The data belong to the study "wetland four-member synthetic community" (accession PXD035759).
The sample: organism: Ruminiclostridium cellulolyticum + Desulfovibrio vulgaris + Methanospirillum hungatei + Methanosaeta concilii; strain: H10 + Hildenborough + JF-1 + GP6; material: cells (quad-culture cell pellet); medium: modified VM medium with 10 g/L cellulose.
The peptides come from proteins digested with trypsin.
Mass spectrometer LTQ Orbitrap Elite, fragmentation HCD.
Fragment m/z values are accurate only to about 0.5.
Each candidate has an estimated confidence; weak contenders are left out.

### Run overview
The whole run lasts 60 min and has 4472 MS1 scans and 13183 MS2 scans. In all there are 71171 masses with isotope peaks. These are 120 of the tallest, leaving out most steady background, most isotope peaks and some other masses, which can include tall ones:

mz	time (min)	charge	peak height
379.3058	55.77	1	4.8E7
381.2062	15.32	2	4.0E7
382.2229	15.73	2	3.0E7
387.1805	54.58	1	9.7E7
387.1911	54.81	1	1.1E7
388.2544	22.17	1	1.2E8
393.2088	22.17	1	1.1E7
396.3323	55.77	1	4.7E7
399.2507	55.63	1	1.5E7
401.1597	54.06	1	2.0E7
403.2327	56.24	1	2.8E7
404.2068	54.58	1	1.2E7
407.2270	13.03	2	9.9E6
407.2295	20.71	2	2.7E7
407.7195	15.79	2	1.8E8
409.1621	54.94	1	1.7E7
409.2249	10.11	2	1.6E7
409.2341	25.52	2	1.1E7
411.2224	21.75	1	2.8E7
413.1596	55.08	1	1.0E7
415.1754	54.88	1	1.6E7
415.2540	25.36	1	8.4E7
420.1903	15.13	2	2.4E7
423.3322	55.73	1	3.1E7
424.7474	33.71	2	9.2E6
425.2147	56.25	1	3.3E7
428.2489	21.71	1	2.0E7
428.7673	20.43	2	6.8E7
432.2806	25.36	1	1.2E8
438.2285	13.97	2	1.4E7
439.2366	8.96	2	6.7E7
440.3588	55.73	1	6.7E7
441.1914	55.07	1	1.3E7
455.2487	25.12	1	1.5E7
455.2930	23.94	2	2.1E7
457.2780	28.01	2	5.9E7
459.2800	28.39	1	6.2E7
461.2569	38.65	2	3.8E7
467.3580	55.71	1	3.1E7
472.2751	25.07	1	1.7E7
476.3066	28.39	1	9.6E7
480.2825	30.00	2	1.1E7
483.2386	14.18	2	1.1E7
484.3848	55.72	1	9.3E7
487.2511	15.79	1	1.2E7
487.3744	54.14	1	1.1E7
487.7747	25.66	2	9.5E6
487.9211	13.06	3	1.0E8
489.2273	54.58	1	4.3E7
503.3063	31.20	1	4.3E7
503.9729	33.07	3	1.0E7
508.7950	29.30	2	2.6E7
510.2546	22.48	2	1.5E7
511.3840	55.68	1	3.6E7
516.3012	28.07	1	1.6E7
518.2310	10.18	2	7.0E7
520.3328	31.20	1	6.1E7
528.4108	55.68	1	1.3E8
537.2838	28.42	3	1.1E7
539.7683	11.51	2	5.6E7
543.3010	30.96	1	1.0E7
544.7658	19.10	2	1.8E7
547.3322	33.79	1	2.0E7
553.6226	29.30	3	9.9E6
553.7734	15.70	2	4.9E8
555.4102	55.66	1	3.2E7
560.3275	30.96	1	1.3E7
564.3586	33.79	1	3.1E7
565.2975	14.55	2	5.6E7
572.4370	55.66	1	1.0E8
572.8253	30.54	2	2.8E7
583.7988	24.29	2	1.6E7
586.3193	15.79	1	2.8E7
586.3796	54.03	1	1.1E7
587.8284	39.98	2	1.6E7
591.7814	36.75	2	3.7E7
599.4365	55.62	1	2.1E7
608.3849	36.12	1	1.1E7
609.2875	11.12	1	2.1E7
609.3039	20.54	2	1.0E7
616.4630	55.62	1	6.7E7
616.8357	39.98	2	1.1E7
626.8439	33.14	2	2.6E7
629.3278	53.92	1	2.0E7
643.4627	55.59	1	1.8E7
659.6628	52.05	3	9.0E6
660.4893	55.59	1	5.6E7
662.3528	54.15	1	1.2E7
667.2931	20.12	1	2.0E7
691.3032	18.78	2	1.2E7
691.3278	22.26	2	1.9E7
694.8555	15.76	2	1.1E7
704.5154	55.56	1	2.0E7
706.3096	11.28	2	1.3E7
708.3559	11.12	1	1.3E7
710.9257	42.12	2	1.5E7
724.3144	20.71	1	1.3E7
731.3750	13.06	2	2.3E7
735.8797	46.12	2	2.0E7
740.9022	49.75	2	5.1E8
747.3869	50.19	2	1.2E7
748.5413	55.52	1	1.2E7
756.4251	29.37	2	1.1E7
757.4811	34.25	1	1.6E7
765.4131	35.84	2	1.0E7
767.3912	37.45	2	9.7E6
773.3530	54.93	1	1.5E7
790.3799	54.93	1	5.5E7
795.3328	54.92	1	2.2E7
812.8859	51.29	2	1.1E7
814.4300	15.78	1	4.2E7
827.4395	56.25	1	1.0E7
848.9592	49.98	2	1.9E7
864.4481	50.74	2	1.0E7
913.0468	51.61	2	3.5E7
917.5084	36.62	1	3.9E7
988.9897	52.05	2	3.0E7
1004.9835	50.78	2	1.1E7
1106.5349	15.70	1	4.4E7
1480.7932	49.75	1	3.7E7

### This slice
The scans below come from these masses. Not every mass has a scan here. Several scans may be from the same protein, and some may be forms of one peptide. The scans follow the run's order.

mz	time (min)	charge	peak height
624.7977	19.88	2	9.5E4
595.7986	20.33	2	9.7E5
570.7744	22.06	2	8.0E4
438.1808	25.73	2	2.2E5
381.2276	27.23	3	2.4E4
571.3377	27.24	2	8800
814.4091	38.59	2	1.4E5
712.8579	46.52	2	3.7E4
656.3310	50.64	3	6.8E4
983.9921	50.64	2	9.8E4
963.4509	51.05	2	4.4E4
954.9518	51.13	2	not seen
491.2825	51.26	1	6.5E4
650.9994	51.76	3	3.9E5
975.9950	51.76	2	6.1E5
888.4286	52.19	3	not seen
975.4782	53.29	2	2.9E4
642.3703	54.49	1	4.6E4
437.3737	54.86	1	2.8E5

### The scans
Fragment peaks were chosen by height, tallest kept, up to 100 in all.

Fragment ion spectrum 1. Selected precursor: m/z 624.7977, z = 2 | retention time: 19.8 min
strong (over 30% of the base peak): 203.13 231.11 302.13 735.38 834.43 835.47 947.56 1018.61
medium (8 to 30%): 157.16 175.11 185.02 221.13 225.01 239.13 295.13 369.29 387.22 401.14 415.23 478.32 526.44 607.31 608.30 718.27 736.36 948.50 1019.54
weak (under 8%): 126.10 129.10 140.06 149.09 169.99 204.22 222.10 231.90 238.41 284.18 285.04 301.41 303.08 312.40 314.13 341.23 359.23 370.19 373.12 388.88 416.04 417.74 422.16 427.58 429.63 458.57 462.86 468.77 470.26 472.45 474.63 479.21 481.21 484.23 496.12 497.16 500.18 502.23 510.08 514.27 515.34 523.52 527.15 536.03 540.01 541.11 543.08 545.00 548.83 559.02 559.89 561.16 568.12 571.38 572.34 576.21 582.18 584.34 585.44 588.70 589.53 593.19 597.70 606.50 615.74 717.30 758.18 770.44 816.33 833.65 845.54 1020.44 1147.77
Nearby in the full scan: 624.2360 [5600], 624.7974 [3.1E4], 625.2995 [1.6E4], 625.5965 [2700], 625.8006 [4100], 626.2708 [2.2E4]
Fragment assignments: y1 +R 175.11; y4 +GMD 478.32; y5 +E 607.31; y6 +Q 735.38; y7 +V 834.43; y8 +I 947.56; y9 +A 1018.61; b2 +TE 231.11; b3 +A 302.13; b4 +I 415.23; b5 +V 514.27; y1-H2O 157.16; y5-H2O^2 295.13; y6-NH3 718.27; b3-H2O 284.18; a2 203.13; a4 387.22; b4 M+1 416.04; y4 M+1 479.21; y5 M+1 608.30; y6 M+1 736.36; y7 M+1 835.47; y8 M+1 948.50; y9 M+1 1019.54
ID: TEAIVQEGMDR
How sure: 0.99
Protein: ABC transporter related (Ccel_1386, B8I1E2)

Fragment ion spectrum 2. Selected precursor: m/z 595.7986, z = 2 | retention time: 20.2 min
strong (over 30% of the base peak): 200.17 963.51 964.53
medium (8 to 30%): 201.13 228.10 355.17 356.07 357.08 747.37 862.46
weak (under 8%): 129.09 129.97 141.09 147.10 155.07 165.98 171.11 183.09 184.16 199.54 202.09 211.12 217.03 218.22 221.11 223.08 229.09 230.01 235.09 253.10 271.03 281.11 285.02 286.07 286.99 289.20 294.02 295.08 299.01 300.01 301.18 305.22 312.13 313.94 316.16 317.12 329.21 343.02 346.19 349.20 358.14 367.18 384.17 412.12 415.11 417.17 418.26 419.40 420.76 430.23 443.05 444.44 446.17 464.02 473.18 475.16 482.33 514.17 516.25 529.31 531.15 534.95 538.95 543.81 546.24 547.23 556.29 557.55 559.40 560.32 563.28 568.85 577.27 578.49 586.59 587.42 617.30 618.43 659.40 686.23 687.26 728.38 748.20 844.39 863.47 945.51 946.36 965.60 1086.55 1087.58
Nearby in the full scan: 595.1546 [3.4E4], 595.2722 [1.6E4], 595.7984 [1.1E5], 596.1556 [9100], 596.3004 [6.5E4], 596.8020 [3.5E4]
Fragment assignments: y1 +K 147.10; y2 +A 218.22; y3 +S 305.22; y4 +I 418.26; y6 +AE 618.43; y7 +E 747.37; y8 +D 862.46; y9 +T 963.51; y9^2 482.33; b2 +NI 228.10; b3 +T 329.21; b2-NH3 211.12; b3-NH3 312.13; a2 200.17; y4 M+1 419.40; y7 M+1 748.20; y8 M+1 863.47; y9 M+1 964.53
ID: NITDEAEISAK
How sure: 0.99
Protein: DivIVA family protein (Ccel_3443, B8I1U6)

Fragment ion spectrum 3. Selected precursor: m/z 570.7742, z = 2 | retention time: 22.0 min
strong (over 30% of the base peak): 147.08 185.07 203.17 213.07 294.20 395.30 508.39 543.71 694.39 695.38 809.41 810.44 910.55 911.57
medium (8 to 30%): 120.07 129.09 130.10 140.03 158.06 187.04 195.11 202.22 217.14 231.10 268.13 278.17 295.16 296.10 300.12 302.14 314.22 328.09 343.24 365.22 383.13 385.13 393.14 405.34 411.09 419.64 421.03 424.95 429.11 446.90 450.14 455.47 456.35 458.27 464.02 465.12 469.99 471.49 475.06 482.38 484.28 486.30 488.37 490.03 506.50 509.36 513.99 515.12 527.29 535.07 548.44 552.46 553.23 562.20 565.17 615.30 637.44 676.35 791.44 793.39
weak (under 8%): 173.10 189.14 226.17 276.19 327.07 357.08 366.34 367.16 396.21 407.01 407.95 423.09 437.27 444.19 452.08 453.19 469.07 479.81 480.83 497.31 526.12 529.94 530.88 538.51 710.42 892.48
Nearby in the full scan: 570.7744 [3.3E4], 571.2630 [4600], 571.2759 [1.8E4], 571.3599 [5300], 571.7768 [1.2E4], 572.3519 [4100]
Fragment assignments: y1 +K 147.08; y2 +F 294.20; y3 +T 395.30; y4 +L 508.39; y5 +E 637.44; y6 +G 694.39; y7 +D 809.41; y7^2 405.34; y8 +T 910.55; y9^2 +T 506.50; b2 +ET 231.10; y1-H2O 129.09; y2-H2O 276.19; y6-H2O 676.35; y7-H2O 791.44; y8-H2O 892.48; y9-H2O^2 497.31; b2-H2O 213.07; b3-H2O 314.22; b4-H2O 429.11; b5-H2O 486.30; b6-H2O 615.30; a2 203.17; imm. F 120.07; y3 M+1 396.21; y4 M+1 509.36; y6 M+1 695.38; y7 M+1 810.44; y8 M+1 911.57
ID: ETTDGELTFK
How sure: 0.99
Protein: Uncharacterized protein (Ccel_3392, B8I1P5)

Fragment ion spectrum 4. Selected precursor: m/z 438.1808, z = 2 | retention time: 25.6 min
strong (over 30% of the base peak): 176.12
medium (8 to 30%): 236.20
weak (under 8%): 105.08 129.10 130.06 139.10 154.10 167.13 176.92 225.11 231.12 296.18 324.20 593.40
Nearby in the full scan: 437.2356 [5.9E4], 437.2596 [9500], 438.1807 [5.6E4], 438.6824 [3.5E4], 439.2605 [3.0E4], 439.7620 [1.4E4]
Fragment assignments: none made
ID: no peptide assigned

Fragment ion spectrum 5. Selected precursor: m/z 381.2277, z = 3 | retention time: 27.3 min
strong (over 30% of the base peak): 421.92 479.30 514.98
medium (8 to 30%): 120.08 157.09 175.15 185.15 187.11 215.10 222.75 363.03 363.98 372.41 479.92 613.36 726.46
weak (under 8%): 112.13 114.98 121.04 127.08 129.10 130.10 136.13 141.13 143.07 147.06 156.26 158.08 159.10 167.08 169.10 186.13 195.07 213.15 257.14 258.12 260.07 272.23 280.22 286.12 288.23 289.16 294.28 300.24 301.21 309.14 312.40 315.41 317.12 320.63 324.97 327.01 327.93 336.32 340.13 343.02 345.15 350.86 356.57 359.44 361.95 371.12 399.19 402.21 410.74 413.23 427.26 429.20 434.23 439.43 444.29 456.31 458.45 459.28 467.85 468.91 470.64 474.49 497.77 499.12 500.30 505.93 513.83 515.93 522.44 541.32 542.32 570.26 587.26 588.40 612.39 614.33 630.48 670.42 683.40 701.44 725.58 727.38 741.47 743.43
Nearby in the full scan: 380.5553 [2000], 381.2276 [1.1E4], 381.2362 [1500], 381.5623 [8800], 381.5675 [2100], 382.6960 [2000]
Fragment assignments: y1 +R 175.15; y2 +I 288.23; y3 +R 444.29; y3^2 222.75; y5 +AD 630.48; y6 +L 743.43; y6^2 372.41; y7^2 +V 421.92; y8^2 +D 479.30; y9^2 +A 514.98; b2 +LA 185.15; b3 +D 300.24; b4 +V 399.19; y5-NH3 613.36; y6-NH3 726.46; a2 or y1-H2O 157.09; y5-NH3 M+1 614.33; y6-NH3 M+1 727.38
ID: LADVLADRIR
How sure: 0.99
Protein: Cobalamin (Vitamin B12) biosynthesis CbiX protein (Ccel_1281, B8I0R2)

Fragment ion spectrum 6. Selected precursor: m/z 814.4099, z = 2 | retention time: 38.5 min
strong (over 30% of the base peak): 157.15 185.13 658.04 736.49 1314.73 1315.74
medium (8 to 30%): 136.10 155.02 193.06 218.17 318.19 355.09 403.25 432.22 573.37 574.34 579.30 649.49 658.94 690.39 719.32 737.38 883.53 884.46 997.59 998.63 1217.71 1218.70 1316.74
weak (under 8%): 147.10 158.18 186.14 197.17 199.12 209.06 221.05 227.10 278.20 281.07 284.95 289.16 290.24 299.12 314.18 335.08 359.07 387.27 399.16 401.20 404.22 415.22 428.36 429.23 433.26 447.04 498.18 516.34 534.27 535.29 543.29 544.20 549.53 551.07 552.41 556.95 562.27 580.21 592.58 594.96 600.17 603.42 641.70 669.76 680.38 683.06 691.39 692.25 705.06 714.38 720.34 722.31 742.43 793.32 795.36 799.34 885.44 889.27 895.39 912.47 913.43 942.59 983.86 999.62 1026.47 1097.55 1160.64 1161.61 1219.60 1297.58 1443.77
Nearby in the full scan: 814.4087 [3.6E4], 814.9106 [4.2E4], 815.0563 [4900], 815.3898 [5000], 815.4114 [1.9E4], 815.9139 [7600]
Fragment assignments: y1 +K 147.10; y2 +A 218.17; y3 +A 289.16; y4 +N 403.25; y5 +I 516.34; y6 +G 573.37; y7 +Y 736.49; y8 +F 883.53; y9 +N 997.59; y10 +Y 1160.64; y11 +G 1217.71; y12 +P 1314.73; y12^2 658.04; y13 +E 1443.77; b2 +AI 185.13; b3 +E 314.18; a2 157.15; a6 603.42; imm. Y 136.10; y4 M+1 404.22; y6 M+1 574.34; y7 M+1 737.38; y9 M+1 998.63; y10 M+1 1161.61; y11 M+1 1218.70; y12 M+1 1315.74
ID: AIEPGYNFYGINAAK
How sure: 0.99
Protein: Uncharacterized protein (DVU_0133, Q72FT0, Nitratidesulfovibrio vulgaris)

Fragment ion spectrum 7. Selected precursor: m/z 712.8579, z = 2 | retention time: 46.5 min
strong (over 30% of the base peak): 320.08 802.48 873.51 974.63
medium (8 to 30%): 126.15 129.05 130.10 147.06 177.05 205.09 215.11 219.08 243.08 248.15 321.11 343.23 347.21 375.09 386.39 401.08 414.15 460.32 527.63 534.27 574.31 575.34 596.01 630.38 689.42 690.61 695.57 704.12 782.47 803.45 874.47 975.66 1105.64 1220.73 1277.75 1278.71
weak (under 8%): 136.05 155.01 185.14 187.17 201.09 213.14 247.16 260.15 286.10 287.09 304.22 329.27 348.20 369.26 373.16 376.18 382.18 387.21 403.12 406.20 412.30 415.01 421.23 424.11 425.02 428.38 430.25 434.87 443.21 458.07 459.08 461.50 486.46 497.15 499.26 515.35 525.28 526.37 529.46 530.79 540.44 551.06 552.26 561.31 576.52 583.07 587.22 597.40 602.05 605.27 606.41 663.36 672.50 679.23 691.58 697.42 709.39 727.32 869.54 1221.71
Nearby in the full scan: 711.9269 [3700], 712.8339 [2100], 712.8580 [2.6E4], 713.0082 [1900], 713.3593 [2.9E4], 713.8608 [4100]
Fragment assignments: y1 +K 147.06; y2 +L 260.15; y3 +S 347.21; y4 +I 460.32; y5 +N 574.31; y6 +D 689.42; y7 +L 802.48; y8 +A 873.51; y9 +T 974.63; y10 +M 1105.64; y11 +D 1220.73; y12 +G 1277.75; b2 +FG 205.09; b3 +D 320.08; b5 +MT 552.26; y1-H2O 129.05; y2-NH3 243.08; y3-H2O 329.27; y4-NH3 443.21; y12-H2O^2 630.38; b2-H2O 187.17; b5-H2O 534.27; b6-H2O 605.27; a2 177.05; p-H2O^2 704.12; y5 M+1 575.34; y6 M+1 690.61; y7 M+1 803.45; y8 M+1 874.47; y9 M+1 975.66; y11 M+1 1221.71; y12 M+1 1278.71
ID: FGDMTALDNISLK
How sure: 0.99
Protein: ABC transporter related (Ccel_2608, B8I6U4)

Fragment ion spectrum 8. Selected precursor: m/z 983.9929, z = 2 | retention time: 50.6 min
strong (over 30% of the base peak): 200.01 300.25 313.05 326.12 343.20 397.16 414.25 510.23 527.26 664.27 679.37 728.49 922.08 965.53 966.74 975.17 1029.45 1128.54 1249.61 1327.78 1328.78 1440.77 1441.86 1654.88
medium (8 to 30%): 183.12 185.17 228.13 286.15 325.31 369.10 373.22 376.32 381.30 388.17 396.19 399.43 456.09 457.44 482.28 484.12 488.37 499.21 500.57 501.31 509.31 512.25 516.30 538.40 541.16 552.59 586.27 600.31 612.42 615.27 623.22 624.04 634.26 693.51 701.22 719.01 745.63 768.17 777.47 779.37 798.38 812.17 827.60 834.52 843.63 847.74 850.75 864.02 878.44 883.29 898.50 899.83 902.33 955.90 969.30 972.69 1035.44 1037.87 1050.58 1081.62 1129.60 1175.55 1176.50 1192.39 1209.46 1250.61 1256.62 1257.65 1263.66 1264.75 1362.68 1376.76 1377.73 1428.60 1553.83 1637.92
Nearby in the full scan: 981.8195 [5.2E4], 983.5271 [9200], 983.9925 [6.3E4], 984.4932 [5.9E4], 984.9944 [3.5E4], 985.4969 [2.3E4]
Fragment assignments: y6 728.49; y9 +GED 1029.45; y10 +V 1128.54; y11 +Q 1256.62; y12 +A 1327.78; y12^2 664.27; y13 +L 1440.77; y14 +I 1553.83; y14^2 777.47; b2 +QV 228.13; b3 +D 343.20; b4 +A 414.25; b5 +I 527.26; b3-NH3 326.12; b4-H2O 396.19; b4-NH3 397.16; b5-H2O 509.31; b5-NH3 510.23; b7-H2O 693.51; a6 612.42; p-H2O^2 975.17; y10 M+1 1129.60; y11 M+1 1257.65; y12 M+1 1328.78; y13 M+1 1441.86
ID: QVDAILAQVGEDYISM(ox)AK
How sure: 0.99
Protein: DivIVA family protein (Ccel_3443, B8I1U6)

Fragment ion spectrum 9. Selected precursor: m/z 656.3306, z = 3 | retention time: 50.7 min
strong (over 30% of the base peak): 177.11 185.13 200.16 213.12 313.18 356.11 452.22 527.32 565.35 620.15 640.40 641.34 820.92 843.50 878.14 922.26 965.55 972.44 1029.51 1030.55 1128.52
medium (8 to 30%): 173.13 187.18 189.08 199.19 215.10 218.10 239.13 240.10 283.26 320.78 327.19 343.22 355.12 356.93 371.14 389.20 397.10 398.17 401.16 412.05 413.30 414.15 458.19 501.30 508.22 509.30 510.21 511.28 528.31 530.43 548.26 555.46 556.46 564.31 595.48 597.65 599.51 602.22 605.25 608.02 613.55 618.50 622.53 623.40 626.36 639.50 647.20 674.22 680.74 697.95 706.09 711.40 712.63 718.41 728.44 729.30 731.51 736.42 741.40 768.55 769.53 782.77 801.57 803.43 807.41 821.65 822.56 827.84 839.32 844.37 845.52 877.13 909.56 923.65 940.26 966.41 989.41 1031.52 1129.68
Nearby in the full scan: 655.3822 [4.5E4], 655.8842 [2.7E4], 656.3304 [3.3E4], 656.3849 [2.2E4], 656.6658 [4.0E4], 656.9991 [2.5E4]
The same neutral mass as scan 8, at another charge and at about the same time. The peaks in common include that scan's b3, b4, b5, y6, y9 and y10.
Fragment assignments: y2 +AK 218.10; y4 +SM(ox) 452.22; y5 +I 565.35; y6 +Y 728.44; y7 +D 843.50; y8 +E 972.44; y9 +G 1029.51; y10 +V 1128.52; b3 +QVD 343.22; b4 +A 414.15; b5 +I 527.32; b6 +L 640.40; b7 +A 711.40; a2 or y2-H2O 200.16; b5 M+1 528.31; y7 M+1 844.37; y9 M+1 1030.55; y10 M+1 1129.68
ID: QVDAILAQVGEDYISM(ox)AK
How sure: 0.99
Protein: DivIVA family protein (Ccel_3443, B8I1U6)

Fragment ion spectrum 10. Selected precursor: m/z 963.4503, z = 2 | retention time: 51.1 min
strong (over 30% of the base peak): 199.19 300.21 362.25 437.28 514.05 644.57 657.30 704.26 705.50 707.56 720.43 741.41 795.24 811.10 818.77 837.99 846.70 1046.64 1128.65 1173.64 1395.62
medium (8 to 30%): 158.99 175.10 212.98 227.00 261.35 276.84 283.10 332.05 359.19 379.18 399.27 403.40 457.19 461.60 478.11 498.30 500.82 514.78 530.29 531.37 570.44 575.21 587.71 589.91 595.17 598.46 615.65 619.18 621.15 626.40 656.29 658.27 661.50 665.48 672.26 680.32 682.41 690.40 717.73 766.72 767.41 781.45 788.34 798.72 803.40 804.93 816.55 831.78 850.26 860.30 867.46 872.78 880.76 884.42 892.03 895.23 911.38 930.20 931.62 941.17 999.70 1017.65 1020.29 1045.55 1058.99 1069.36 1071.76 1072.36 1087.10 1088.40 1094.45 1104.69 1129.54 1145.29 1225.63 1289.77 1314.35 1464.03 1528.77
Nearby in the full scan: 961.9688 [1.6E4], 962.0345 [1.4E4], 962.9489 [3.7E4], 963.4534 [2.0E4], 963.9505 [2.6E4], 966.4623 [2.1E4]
Fragment assignments: y1 +R 175.10; y3 +GF 379.18; y6 +PPM(ox) 720.43; y7 +F 867.46; y10 +DEN 1225.63; y12 +GL 1395.62; b3 +GEL 300.21; b4 +V 399.27; b5 +M 530.29; b7-H2O 682.41; b14-H2O 1528.77; a2 158.99
ID: GELVMGLDENFPPM(ox)GFR at M+1
How sure: 0.99
Protein: Extracellular solute-binding protein family 3 (Ccel_0885, B8I8M4)

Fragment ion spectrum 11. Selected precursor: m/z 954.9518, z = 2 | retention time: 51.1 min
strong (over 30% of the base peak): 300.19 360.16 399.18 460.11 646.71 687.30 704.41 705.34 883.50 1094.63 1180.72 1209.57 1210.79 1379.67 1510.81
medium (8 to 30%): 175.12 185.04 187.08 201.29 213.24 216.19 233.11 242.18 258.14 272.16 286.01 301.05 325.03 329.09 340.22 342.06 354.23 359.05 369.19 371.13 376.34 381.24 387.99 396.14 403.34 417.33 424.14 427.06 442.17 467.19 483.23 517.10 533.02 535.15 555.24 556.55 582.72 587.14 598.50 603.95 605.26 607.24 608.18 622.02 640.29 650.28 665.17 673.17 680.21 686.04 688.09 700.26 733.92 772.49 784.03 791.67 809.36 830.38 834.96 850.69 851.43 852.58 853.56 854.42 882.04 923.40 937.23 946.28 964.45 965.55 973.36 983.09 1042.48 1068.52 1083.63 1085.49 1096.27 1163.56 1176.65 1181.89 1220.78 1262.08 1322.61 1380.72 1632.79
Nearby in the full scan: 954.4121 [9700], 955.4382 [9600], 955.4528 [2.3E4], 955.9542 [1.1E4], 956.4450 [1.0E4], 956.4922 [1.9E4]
Fragment assignments: y1 +R 175.12; y5 607.24; y6 +P 704.41; y7 +F 851.43; y8 +N 965.55; y8^2 483.23; y9 +E 1094.63; y10 +D 1209.57; y10^2 605.26; y11 +L 1322.61; y12 +G 1379.67; y13 +M 1510.81; b2 +GE 187.08; b3 +L 300.19; b4 +V 399.18; b7 +MGL 700.26; b4-H2O 381.24; a3 272.16; y6 M+1 705.34; y12 M+1 1380.72
ID: GELVMGLDENFPPMGFR
How sure: 0.99
Protein: Extracellular solute-binding protein family 3 (Ccel_0885, B8I8M4)

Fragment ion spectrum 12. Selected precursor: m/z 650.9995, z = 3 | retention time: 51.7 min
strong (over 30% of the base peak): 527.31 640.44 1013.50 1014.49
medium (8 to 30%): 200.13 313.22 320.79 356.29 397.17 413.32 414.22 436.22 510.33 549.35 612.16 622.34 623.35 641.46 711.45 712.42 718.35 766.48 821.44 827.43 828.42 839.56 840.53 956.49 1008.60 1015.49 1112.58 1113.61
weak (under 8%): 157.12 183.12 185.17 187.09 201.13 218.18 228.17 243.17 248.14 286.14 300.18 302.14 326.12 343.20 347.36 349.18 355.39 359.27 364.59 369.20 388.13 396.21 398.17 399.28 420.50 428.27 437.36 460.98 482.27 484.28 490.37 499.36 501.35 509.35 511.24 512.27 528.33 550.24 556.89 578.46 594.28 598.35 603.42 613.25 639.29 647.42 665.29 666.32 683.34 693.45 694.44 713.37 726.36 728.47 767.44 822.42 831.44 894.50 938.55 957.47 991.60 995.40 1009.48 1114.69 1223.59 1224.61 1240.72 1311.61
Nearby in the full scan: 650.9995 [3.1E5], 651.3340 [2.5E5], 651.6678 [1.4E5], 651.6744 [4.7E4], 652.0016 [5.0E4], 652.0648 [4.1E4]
Relative to scan 9, this peptide measures about 15.99 Da lighter. Recurring here: scan 9's b3, b4, b5, b6, b7 and y2. Moved by the same mass: that scan's y4 to 436.22, y5 to 549.35, y6 to 712.42, y7 to 827.43, y8 to 956.49.
Fragment assignments: y2 +AK 218.18; y3 +M 349.18; y4 +S 436.22; y5 +I 549.35; y6 +Y 712.42; y7 +D 827.43; y8 +E 956.49; y9 +G 1013.50; y10 +V 1112.58; y10^2 556.89; y11 +Q 1240.72; y12 +A 1311.61; b2 +QV 228.17; b3 +D 343.20; b4 +A 414.22; b5 +I 527.31; b6 +L 640.44; b6^2 320.79; b7 +A 711.45; b7^2 356.29; b8 +Q 839.56; b9 +V 938.55; b4-H2O 396.21; b4-NH3 397.17; b5-H2O 509.35; b5-NH3 510.33; b6-H2O 622.34; b6-NH3 623.35; b8-H2O 821.44; a2 or y2-H2O 200.13; b4-NH3 M+1 398.17; y4 M+1 437.36; b5-NH3 M+1 511.24; b5 M+1 528.33; y5 M+1 550.24; b6 M+1 641.46; y6 M+1 713.37; b8-H2O M+1 822.42; y7 M+1 828.42; b8 M+1 840.53; y8 M+1 957.47; y9 M+1 1014.49; y10 M+1 1113.61
ID: QVDAILAQVGEDYISMAK
How sure: 0.99
Protein: DivIVA family protein (Ccel_3443, B8I1U6)

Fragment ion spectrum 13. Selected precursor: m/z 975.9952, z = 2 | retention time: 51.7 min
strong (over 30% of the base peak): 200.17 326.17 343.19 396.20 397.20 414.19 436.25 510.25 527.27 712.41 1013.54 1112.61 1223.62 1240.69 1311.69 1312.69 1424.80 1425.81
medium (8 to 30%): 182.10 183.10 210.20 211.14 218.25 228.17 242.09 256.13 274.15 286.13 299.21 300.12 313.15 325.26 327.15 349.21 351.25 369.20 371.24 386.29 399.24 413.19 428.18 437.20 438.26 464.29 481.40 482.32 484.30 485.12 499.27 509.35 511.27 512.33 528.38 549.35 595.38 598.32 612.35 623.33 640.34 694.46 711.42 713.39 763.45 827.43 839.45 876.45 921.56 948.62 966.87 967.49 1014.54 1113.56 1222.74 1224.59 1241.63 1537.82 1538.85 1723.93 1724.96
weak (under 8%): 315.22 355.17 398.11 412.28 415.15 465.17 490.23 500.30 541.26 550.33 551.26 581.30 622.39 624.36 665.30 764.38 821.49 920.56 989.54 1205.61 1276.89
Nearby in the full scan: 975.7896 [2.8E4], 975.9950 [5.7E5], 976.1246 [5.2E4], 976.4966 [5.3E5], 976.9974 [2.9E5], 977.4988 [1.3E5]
The same neutral mass as scan 12, in a different charge state and at about the same time. Shared peaks include scan 12's y4, y5, y6, y7, y9, y10, y11 and y12.
Fragment assignments: y2 +AK 218.25; y3 +M 349.21; y4 +S 436.25; y5 +I 549.35; y6 +Y 712.41; y7 +D 827.43; y9 +GE 1013.54; y10 +V 1112.61; y11 +Q 1240.69; y12 +A 1311.69; y13 +L 1424.80; y14 +I 1537.82; y16 +DA 1723.93; b2 +QV 228.17; b3 +D 343.19; b4 +A 414.19; b5 +I 527.27; b6 +L 640.34; b7 +A 711.42; b8 +Q 839.45; y11-NH3 1223.62; b2-H2O 210.20; b2-NH3 211.14; b3-H2O 325.26; b3-NH3 326.17; b4-H2O 396.20; b4-NH3 397.20; b5-H2O 509.35; b5-NH3 510.25; b6-H2O 622.39; b6-NH3 623.33; b7-NH3 694.46; b8-H2O 821.49; b9-H2O 920.56; b9-NH3 921.56; a2 200.17; a3 315.22; a4 386.29; a5 499.27; b4-NH3 M+1 398.11; b4 M+1 415.15; y4 M+1 437.20; b5-NH3 M+1 511.27; b5 M+1 528.38; y5 M+1 550.33; b6-NH3 M+1 624.36; y6 M+1 713.39; y9 M+1 1014.54; y10 M+1 1113.56; y11-NH3 M+1 1224.59; y11 M+1 1241.63; y12 M+1 1312.69; y13 M+1 1425.81; y14 M+1 1538.85; y16 M+1 1724.96
ID: QVDAILAQVGEDYISMAK
How sure: 0.99
Protein: DivIVA family protein (Ccel_3443, B8I1U6)

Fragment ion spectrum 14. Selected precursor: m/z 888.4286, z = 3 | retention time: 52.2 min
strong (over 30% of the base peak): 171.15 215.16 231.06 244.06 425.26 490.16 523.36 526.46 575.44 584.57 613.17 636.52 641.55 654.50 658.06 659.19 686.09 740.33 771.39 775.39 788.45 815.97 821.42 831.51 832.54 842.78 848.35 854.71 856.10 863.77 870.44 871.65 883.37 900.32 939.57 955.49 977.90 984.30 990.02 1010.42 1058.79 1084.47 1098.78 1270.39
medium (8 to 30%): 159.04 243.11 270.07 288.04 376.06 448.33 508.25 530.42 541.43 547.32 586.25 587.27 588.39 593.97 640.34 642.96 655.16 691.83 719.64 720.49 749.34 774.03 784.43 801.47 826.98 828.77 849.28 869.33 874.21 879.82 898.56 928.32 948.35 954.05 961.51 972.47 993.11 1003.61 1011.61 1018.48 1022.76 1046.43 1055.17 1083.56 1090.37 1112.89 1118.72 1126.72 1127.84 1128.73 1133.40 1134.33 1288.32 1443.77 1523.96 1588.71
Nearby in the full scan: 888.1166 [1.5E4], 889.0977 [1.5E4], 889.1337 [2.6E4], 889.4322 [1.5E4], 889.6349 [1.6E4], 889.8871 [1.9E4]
Fragment assignments: none made
ID: unassigned

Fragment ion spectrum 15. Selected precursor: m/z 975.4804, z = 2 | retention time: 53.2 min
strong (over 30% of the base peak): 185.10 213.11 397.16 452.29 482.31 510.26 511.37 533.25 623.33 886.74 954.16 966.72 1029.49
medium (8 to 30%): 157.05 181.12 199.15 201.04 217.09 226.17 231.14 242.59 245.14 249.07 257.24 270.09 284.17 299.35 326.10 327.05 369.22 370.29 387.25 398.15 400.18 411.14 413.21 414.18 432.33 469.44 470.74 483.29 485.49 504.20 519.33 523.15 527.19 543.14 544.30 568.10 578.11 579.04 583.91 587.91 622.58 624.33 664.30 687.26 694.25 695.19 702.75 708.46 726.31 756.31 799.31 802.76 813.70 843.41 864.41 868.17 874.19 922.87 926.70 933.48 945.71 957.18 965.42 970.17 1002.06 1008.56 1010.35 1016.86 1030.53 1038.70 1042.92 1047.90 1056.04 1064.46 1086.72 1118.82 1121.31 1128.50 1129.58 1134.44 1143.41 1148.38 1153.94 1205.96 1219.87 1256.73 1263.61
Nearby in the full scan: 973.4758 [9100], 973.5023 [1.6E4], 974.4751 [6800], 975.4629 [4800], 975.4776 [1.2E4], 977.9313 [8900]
Compared with scan 9, the neutral mass is about 17.02 Da lighter. Recurring here: scan 9's y4, y7, y9 and y10. Shifted by that mass: that scan's b3 to 326.10, b4 to 397.16, b5 to 510.26, b6 to 623.33, b7 to 694.25.
Fragment assignments: y4 452.29; y7 +DYI 843.41; y9 +GE 1029.49; y10 +V 1128.50; y11 +Q 1256.73; y12^2 +A 664.30; b3 +(pyro)-QVD 326.10; b4 +A 397.16; b5 +I 510.26; b6 +L 623.33; b7 +A 694.25; a4 369.22; a5 482.31; p-H2O^2 966.72; b4 M+1 398.15; b5 M+1 511.37; b6 M+1 624.33; y9 M+1 1030.53
ID: (pyro)-QVDAILAQVGEDYISM(ox)AK
How sure: 0.99
Protein: DivIVA family protein (Ccel_3443, B8I1U6)

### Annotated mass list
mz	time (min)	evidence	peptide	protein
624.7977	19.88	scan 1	TEAIVQEGMDR	ABC transporter related (B8I1E2)
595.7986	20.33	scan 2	NITDEAEISAK	DivIVA family protein (B8I1U6)
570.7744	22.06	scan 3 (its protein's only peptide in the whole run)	ETTDGELTFK	Uncharacterized protein (B8I1P5) (rests on one peptide)
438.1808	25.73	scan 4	unassigned	-
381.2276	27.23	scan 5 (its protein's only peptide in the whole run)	LADVLADRIR	Cobalamin (Vitamin B12) biosynthesis CbiX protein (B8I0R2) (rests on one peptide)
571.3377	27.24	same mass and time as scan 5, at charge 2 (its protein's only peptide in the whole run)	LADVLADRIR	Cobalamin (Vitamin B12) biosynthesis CbiX protein (B8I0R2) (rests on one peptide)
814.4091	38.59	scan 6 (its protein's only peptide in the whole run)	AIEPGYNFYGINAAK	Uncharacterized protein (Q72FT0) (rests on one peptide)
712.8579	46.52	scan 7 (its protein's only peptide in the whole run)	FGDMTALDNISLK	ABC transporter related (B8I6U4) (rests on one peptide)
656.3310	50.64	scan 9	QVDAILAQVGEDYISM(ox)AK	DivIVA family protein (B8I1U6)
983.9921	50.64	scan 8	QVDAILAQVGEDYISM(ox)AK	DivIVA family protein (B8I1U6)
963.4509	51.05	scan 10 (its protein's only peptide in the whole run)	GELVMGLDENFPPM(ox)GFR at M+1	Extracellular solute-binding protein family 3 (B8I8M4) (rests on one peptide)
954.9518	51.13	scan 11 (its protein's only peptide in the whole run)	GELVMGLDENFPPMGFR	Extracellular solute-binding protein family 3 (B8I8M4) (rests on one peptide)
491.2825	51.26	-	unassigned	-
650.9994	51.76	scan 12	QVDAILAQVGEDYISMAK	DivIVA family protein (B8I1U6)
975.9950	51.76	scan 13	QVDAILAQVGEDYISMAK	DivIVA family protein (B8I1U6)
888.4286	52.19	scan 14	unassigned	-
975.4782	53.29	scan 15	(pyro)-QVDAILAQVGEDYISM(ox)AK	DivIVA family protein (B8I1U6)
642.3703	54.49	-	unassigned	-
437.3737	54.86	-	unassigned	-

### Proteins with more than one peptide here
- Scans 2, 8, 9, 12, 13 and 15: 2 peptides of DivIVA family protein (Ccel_3443, B8I1U6). These scans cover residues 25-42 and 92-102 of its 154 residues.